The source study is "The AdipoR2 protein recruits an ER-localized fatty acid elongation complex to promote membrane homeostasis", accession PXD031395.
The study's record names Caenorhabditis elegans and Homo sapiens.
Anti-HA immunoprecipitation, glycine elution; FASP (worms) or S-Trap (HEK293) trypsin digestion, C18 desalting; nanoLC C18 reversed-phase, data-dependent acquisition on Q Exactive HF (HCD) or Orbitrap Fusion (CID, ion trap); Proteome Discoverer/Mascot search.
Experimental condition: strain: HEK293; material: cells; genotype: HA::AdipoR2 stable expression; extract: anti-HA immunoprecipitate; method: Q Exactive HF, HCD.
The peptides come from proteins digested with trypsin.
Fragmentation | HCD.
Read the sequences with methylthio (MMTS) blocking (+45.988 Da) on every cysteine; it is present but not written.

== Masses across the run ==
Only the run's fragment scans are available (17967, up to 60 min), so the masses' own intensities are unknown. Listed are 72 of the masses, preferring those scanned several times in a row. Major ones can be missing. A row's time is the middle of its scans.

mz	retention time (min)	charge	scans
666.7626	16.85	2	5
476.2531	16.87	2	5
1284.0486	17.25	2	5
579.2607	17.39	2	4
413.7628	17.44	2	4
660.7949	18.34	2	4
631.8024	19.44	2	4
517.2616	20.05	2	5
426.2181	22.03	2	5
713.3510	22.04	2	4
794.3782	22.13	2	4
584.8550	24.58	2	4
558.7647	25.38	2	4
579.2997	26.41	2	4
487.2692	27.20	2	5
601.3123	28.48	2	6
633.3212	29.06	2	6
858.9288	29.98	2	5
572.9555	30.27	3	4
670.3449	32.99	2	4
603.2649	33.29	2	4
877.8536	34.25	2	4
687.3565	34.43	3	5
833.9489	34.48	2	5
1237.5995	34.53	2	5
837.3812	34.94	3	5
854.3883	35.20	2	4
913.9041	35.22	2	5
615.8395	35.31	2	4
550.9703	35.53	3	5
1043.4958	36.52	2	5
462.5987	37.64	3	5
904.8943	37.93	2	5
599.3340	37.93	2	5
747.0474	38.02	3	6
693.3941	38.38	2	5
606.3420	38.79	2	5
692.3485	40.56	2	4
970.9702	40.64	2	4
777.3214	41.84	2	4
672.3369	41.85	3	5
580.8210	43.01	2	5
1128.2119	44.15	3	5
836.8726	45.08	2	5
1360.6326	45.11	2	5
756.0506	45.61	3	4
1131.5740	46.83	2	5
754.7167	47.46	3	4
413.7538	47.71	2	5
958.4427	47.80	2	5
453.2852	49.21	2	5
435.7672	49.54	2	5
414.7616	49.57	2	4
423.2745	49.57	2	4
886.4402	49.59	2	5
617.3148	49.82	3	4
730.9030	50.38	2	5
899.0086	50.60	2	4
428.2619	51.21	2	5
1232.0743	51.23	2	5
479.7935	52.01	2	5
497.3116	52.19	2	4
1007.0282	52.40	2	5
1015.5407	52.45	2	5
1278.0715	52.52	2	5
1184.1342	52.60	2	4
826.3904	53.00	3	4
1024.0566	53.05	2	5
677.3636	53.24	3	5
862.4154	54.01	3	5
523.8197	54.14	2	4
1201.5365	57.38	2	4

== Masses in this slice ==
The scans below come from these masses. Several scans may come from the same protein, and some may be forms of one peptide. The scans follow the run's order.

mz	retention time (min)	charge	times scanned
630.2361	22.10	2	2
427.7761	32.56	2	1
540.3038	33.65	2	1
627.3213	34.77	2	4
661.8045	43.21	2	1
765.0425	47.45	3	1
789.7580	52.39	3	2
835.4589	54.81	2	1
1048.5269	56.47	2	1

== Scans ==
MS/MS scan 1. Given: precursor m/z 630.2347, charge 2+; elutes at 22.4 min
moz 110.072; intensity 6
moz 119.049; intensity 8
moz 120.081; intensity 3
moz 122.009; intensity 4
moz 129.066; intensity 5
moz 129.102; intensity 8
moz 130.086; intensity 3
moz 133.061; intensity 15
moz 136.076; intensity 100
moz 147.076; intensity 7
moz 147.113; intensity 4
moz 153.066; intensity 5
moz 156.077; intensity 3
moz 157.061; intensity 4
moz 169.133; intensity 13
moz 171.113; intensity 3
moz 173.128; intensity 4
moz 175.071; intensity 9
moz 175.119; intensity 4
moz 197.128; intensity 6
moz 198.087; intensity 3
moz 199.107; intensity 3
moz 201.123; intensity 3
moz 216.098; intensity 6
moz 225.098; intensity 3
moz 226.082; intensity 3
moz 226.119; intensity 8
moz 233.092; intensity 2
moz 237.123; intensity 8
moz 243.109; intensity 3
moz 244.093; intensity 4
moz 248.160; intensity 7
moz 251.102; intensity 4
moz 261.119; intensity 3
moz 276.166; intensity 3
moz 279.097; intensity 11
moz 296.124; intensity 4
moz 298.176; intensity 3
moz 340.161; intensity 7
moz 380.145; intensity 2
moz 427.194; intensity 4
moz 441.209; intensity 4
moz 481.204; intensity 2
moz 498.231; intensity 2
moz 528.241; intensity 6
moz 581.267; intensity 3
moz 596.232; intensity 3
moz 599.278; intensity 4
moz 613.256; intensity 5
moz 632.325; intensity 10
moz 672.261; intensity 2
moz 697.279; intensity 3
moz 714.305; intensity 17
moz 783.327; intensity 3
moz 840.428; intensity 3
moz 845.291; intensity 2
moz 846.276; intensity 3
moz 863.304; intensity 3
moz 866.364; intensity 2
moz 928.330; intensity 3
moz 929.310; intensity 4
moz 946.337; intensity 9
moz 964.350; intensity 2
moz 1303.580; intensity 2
Best match: TPQNSADCTYN
Estimated probability: 99%
Interpreted peaks: 133.061 y1, 136.076 immonium Y, 171.113 a2, 199.107 b2, 226.119 internal-PQ, 243.109 internal-QN, 279.097 y2-17, 296.124 y2, 340.161 internal-PQN, 380.145 y3-17, 427.194 internal-PQNS, 441.209 b4, 498.231 internal-PQNSA, 528.241 b5, 581.267 b6-18, 599.278 b6, 613.256 internal-PQNSAD, 697.279 b7-17, 714.305 b7, 845.291 b8-18, 846.276 b8-17, 863.304 b8, 946.337 b9-18, 964.350 b9

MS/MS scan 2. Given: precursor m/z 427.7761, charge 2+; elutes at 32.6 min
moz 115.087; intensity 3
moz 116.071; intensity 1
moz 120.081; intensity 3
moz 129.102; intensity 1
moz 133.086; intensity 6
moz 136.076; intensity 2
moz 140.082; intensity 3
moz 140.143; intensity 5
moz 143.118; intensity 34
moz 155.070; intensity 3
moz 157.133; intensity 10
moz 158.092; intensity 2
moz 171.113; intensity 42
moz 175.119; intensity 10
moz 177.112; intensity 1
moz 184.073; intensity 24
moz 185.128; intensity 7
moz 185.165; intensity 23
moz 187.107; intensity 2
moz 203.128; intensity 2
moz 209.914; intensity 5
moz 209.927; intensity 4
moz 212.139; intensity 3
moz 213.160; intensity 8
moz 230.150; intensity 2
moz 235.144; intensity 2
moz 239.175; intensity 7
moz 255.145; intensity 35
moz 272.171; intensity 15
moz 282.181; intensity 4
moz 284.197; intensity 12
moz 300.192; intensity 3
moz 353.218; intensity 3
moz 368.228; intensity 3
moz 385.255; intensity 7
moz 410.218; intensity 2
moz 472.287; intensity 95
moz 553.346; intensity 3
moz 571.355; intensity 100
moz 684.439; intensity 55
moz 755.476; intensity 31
Best match: IAVVSIPR
Estimated probability: 99%
Protein: Amino acid transporter heavy chain SLC3A2 (SLC3A2, P08195)
Interpreted peaks: 143.118 internal-AV-28, 157.133 a2, 158.092 y1-17, 171.113 internal-AV, 175.119 y1, 185.128 b2, 187.107 internal-VS, 255.145 y2-17, 272.171 y2, 282.181 internal-VSI-18, 284.197 b3, 300.192 internal-VSI, 368.228 y3-17, 385.255 y3, 472.287 y4, 553.346 y5-18, 571.355 y5

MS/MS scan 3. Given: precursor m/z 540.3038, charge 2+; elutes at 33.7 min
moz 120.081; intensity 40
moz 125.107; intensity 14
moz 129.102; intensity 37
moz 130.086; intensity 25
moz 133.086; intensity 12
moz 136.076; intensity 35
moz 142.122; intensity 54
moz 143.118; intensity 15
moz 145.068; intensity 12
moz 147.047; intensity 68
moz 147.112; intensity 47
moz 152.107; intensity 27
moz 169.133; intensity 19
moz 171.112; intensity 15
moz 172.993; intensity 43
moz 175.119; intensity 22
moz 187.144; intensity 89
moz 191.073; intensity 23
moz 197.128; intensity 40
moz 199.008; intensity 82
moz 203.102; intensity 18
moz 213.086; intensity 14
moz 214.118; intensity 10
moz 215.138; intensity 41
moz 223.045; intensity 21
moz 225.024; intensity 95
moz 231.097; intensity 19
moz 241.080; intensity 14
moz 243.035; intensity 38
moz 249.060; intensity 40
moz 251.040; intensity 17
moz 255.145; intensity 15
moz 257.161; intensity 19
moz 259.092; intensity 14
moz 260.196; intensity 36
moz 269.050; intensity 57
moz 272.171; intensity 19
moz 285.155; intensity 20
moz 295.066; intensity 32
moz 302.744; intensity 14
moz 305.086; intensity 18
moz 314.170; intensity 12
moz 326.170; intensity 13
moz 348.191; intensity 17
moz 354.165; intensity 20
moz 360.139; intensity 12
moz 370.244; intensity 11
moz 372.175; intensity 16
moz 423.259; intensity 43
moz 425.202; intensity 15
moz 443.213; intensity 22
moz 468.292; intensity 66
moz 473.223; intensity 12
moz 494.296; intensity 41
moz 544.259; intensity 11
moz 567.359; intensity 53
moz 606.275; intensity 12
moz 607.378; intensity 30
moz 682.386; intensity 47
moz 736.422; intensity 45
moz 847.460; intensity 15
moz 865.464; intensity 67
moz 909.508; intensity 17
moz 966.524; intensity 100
Best match: LTEELAYLK
Estimated probability: 99%
Protein: Keratin, type I cytoskeletal 10 (KRT10, P13645) (or a close relative), a common contaminant
Interpreted peaks: 129.102 y1-18, 130.086 y1-17, 136.076 immonium Y, 147.112 y1, 187.144 a2, 197.128 b2-18, 215.138 b2, 260.196 y2, 314.170 internal-ELA, 326.170 b3-18, 348.191 internal-LAY, 354.165 internal-EEL-18, 360.139 internal-TEE, 372.175 internal-EEL, 423.259 y3, 443.213 internal-EELA, 473.223 b4, 494.296 y4, 607.378 y5, 736.422 y6, 847.460 y7-18, 865.464 y7

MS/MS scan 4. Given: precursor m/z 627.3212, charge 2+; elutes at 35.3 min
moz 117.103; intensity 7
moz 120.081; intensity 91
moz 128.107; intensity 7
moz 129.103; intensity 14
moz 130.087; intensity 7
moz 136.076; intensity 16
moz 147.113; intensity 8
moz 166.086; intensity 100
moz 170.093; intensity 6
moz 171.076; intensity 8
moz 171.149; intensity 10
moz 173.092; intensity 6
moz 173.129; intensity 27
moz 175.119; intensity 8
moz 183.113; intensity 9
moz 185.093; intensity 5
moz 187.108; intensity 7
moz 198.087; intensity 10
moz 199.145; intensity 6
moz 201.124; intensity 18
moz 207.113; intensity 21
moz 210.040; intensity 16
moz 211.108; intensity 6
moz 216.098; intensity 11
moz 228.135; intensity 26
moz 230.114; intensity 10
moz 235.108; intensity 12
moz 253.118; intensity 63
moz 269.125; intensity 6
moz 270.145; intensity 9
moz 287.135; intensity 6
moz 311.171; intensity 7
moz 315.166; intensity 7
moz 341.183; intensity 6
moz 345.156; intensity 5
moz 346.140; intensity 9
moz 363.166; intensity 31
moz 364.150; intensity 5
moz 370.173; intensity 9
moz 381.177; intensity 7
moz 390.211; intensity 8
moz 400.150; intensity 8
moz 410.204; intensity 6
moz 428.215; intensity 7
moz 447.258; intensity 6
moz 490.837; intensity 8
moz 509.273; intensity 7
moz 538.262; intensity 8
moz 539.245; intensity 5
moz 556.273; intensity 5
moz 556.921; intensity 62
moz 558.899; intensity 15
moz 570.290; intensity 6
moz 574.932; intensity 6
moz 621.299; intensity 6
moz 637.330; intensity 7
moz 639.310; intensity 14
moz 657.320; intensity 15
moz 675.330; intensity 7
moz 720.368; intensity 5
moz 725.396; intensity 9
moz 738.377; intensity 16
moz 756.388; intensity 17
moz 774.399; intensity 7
Best match: VTQGTTSVVQSF
Estimated probability: 99%
Interpreted peaks: 120.081 immonium F, 166.086 y1, 171.149 internal-VV-28, 173.129 a2, 183.113 b2-18, 187.108 internal-SV, 198.087 internal-QS-18, 199.145 internal-VV, 201.124 b2, 216.098 internal-QS, 228.135 internal-VQ, 230.114 internal-TQ, 235.108 y2-18, 253.118 y2, 269.125 internal-TQG-18, 287.135 internal-TQG, 311.171 b3-18, 315.166 internal-VQS, 363.166 y3-18, 364.150 y3-17, 381.177 y3, 570.290 b6-18, 657.320 b7-18, 675.330 b7, 756.388 b8-18, 774.399 b8

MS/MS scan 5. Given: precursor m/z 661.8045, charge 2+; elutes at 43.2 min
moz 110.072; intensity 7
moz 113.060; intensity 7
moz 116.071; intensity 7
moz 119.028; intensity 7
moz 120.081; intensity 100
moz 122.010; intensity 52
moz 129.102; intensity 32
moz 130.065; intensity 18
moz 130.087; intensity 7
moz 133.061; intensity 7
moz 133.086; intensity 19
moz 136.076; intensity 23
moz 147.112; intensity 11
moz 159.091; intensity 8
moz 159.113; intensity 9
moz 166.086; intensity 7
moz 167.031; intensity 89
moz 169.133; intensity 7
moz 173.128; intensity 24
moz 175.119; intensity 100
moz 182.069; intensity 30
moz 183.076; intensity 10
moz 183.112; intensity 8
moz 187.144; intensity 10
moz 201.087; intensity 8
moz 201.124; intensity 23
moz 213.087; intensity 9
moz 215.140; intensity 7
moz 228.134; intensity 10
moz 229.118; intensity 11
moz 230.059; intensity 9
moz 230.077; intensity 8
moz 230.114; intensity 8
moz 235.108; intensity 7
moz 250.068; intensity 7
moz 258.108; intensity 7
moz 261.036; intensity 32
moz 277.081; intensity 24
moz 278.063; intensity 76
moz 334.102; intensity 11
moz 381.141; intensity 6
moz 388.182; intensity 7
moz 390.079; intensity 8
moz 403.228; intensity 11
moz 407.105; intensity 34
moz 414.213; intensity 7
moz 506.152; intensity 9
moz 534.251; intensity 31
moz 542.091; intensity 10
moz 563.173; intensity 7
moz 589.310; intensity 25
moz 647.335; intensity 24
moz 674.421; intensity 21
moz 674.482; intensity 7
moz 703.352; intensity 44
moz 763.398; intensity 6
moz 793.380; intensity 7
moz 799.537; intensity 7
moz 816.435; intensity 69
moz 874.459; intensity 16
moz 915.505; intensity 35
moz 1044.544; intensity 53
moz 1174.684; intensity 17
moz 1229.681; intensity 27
Best match: CQEVINWLDR with an M+1 precursor
Estimated probability: 99%
Protein: Heat shock-related 70 kDa protein 2 (HSPA2, P54652)
Interpreted peaks: 122.010 a1, 159.091 immonium W, 175.119 y1, 201.124 internal-EV-28, 228.134 internal-IN, 229.118 internal-EV, 230.114 internal-QE-28, 250.068 a2, 258.108 internal-QE, 261.036 b2-17, 278.063 b2, 390.079 b3-17, 403.228 y3, 407.105 b3, 414.213 internal-INW, 589.310 y4, 703.352 y5, 816.435 y6, 915.505 y7, 1044.544 y8

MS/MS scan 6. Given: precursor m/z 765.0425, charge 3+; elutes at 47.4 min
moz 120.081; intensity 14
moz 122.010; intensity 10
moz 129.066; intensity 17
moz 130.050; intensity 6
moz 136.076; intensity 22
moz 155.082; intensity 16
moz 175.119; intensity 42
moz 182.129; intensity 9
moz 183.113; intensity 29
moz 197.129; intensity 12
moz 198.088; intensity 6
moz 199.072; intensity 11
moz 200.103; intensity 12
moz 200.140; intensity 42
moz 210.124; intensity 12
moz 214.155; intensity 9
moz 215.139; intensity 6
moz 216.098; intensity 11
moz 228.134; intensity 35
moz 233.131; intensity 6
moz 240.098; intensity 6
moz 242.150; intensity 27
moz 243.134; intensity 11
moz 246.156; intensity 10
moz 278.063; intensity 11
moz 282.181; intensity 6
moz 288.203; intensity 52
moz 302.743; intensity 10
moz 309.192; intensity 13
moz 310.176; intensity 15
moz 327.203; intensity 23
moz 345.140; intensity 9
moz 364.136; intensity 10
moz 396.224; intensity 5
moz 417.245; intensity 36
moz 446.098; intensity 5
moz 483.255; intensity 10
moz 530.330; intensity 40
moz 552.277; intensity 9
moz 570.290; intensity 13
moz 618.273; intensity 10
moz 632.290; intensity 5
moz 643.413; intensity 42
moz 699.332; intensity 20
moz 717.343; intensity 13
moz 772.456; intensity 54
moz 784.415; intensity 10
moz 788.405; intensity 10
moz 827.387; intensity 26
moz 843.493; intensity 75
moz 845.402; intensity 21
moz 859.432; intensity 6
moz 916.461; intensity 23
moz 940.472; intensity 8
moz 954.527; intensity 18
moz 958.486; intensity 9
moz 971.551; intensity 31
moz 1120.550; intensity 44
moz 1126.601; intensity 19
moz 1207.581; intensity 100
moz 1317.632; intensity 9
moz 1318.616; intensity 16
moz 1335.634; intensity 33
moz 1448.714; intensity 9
Best match: QVVSSSEQLQSCQAEIIELR
Estimated probability: 99%
Protein: Keratin, type I cuticular Ha4 (KRT34, O76011) (or a close relative), a common contaminant
Interpreted peaks: 175.119 y1, 198.088 internal-QS-18, 200.103 internal-QA, 200.140 a2, 210.124 b2-18, 214.155 internal-QL-28, 215.139 internal-EI-28, 216.098 internal-QS, 228.134 b2, 242.150 internal-QL, 243.134 internal-EI, 278.063 internal-CQ, 288.203 y2, 309.192 b3-18, 310.176 b3-17, 327.203 b3, 345.140 internal-SEQ, 396.224 b4-18, 417.245 y3, 483.255 b5-18, 530.330 y4, 570.290 b6-18, 643.413 y5, 699.332 b7-18, 717.343 b7, 772.456 y6, 827.387 b8-18, 843.493 y7, 845.402 b8, 940.472 b9-18, 954.527 y8-17, 958.486 b9, 971.551 y8, 1120.550 y9, 1207.581 y10, 1317.632 y11-18, 1318.616 y11-17, 1335.634 y11, 1448.714 y12

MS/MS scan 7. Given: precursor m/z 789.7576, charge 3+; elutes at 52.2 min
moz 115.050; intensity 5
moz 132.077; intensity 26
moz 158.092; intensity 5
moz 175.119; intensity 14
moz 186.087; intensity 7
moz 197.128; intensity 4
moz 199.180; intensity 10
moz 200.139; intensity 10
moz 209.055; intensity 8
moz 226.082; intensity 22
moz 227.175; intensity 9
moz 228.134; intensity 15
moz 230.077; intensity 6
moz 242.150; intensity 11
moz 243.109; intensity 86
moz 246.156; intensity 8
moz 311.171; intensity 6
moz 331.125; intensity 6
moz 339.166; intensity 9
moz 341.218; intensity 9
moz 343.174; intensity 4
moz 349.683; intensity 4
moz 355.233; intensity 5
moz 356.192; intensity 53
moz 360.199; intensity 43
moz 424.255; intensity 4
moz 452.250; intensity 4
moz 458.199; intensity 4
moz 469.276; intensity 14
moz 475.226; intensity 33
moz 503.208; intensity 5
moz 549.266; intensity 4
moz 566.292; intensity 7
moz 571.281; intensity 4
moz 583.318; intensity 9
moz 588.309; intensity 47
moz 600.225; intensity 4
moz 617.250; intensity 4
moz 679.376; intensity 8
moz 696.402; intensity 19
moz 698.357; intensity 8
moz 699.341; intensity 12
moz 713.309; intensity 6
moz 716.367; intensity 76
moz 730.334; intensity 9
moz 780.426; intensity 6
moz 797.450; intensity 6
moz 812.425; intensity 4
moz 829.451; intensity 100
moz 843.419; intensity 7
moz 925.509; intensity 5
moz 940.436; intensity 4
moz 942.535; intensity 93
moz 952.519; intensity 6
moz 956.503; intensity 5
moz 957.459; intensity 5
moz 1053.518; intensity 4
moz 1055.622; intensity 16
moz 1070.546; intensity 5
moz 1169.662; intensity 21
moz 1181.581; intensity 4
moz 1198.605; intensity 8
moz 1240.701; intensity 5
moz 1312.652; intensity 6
Best match: NQILNLTTDNANILLQIDNAR
Estimated probability: 99%
Protein: Keratin, type I cytoskeletal 10 (KRT10, P13645) (or a close relative), a common contaminant
Interpreted peaks: 158.092 y1-17, 175.119 y1, 186.087 internal-NA, 199.180 internal-IL-28, 200.139 internal-LN-28, 226.082 b2-17, 227.175 internal-IL, 228.134 internal-LN, 230.077 internal-DN, 242.150 internal-QI, 243.109 b2, 246.156 y2, 331.125 internal-TDN, 339.166 b3-17, 341.218 internal-ILN, 343.174 y3-17, 349.683 y6-18^2, 355.233 internal-QIL, 356.192 b3, 360.199 y3, 452.250 b4-17, 458.199 y4-17, 469.276 b4, 475.226 y4, 566.292 b5-17, 571.281 y5-17, 583.318 b5, 588.309 y5, 679.376 b6-17, 696.402 b6, 698.357 y6-18, 699.341 y6-17, 716.367 y6, 780.426 b7-17, 797.450 b7, 812.425 y7-17, 829.451 y7, 925.509 y8-17, 942.535 y8, 1055.622 y9, 1169.662 y10, 1181.581 b11-17, 1198.605 b11, 1240.701 y11, 1312.652 b12

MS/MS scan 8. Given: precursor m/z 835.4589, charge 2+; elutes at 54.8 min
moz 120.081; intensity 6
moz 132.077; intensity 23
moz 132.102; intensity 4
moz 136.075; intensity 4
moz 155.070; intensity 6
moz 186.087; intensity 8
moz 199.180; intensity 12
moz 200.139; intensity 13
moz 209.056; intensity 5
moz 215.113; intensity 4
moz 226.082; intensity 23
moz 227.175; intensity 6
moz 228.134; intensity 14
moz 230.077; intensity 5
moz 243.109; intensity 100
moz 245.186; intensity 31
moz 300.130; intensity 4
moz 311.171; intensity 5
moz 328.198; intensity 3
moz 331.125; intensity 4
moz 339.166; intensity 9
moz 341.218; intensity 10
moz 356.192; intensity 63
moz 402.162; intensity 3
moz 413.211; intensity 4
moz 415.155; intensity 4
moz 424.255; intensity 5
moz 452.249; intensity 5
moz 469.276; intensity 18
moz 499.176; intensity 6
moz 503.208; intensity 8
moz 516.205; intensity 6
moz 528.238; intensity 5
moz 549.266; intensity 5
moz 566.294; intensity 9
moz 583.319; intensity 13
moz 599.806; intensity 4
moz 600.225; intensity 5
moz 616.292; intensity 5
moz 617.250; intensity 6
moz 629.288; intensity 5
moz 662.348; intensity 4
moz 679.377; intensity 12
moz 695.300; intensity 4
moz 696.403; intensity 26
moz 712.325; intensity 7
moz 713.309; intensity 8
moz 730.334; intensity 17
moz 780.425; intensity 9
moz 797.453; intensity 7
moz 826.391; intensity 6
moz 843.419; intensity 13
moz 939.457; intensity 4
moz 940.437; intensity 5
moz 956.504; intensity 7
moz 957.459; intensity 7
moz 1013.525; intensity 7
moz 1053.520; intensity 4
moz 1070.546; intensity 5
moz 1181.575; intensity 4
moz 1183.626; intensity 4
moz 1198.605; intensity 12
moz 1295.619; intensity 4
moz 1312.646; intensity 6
Against scan 7, the neutral mass is about 697.35 Da lighter. Shared peaks include that scan's b2, b3, b4, b5, b6, b7, b11 and b12. Moved by the same mass: scan 7's y7 to 132.102 (y1 here), y8 to 245.186 (y2 here).
Best match: NQILNLTTDNANILL
Estimated probability: 99%
Protein: Keratin, type I cytoskeletal 10 (KRT10, P13645) (or a close relative), a common contaminant
Interpreted peaks: 132.102 y1, 186.087 internal-NA, 200.139 internal-LN-28, 215.113 a2, 226.082 b2-17, 227.175 y2-18, 228.134 internal-LN, 230.077 internal-DN, 243.109 b2, 245.186 y2, 300.130 internal-NAN, 328.198 a3, 331.125 internal-TDN, 339.166 b3-17, 341.218 internal-ILN, 356.192 b3, 402.162 internal-TDNA, 413.211 internal-NANI, 415.155 internal-DNAN, 452.249 b4-17, 469.276 b4, 566.294 b5-17, 583.319 b5, 679.377 b6-17, 696.403 b6, 780.425 b7-17, 797.453 b7, 956.504 y9-18, 1013.525 b9, 1181.575 b11-17, 1183.626 y11-18, 1198.605 b11, 1295.619 b12-17, 1312.646 b12

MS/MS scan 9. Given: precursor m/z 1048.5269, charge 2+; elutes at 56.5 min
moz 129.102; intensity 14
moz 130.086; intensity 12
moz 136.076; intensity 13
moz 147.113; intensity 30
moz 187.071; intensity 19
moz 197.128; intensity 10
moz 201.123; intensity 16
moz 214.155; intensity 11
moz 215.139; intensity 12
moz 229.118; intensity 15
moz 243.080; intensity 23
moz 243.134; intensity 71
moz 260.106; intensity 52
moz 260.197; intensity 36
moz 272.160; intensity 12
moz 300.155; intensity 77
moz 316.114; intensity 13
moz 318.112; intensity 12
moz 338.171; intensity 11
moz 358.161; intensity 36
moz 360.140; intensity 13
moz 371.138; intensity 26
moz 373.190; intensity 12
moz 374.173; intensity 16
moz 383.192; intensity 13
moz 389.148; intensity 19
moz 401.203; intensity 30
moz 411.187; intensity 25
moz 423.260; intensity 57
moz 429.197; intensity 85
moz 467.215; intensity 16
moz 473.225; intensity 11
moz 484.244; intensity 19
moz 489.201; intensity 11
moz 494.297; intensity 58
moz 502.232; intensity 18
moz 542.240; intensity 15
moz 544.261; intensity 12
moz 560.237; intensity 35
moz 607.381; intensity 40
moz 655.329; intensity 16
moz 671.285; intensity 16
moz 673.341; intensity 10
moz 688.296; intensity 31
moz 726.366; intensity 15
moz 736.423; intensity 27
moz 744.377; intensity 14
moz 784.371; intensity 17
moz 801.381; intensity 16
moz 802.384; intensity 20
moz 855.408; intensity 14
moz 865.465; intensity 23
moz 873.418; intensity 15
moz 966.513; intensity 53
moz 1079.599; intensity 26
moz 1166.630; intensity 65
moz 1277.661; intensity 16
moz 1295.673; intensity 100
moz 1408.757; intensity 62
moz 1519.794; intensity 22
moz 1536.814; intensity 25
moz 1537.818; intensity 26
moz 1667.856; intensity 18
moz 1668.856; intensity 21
Compared with scan 3, this peptide measures about 1016.45 Da heavier. Recurring here: scan 3's y1, y2, y3, y4, y5, y6 and y7.
Best match: ADLEMQIESLTEELAYLK
Estimated probability: 99%
Protein: Keratin, type I cytoskeletal 10 (KRT10, P13645) (or a close relative), a common contaminant
Interpreted peaks: 129.102 y1-18, 130.086 y1-17, 136.076 immonium Y, 147.113 y1, 187.071 b2, 197.128 internal-LT-18, 201.123 internal-SL, 215.139 internal-LT, 229.118 internal-DL, 243.134 internal-LE, 260.106 internal-MQ, 260.197 y2, 272.160 a3, 300.155 b3, 358.161 internal-DLE, 360.140 internal-TEE, 371.138 internal-EMQ-18, 373.190 internal-MQI, 374.173 internal-LEM, 389.148 internal-EMQ, 401.203 a4, 411.187 b4-18, 423.260 y3, 429.197 b4, 473.225 internal-LTEE, 489.201 internal-DLEM, 494.297 y4, 502.232 internal-LEMQ, 560.237 b5, 607.381 y5, 688.296 b6, 736.423 y6, 801.381 b7, 865.465 y7, 966.513 y8, 1079.599 y9, 1166.630 y10, 1277.661 y11-18, 1295.673 y11, 1408.757 y12, 1519.794 y13-17, 1536.814 y13, 1537.818 y13 13C, 1667.856 y14, 1668.856 y14 13C

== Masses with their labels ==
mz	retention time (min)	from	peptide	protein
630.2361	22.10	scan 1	TPQNSADCTYN	-
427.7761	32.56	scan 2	IAVVSIPR	SLC3A2
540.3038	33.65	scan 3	LTEELAYLK	KRT10 (or a close relative), a contaminant
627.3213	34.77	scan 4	VTQGTTSVVQSF	-
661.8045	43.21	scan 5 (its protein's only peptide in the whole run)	CQEVINWLDR with an M+1 precursor	HSPA2 (rests on one peptide)
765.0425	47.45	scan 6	QVVSSSEQLQSCQAEIIELR	KRT34 (or a close relative), a contaminant
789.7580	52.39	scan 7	NQILNLTTDNANILLQIDNAR	KRT10 (or a close relative), a contaminant
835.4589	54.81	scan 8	NQILNLTTDNANILL	KRT10 (or a close relative), a contaminant
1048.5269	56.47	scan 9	ADLEMQIESLTEELAYLK	KRT10 (or a close relative), a contaminant

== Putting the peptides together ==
- Scans 3, 7, 8 and 9: 4 peptides of Keratin, type I cytoskeletal 10 (KRT10, P13645), a common contaminant. These scans cover residues 208-228 and 267-284 of its 584 residues.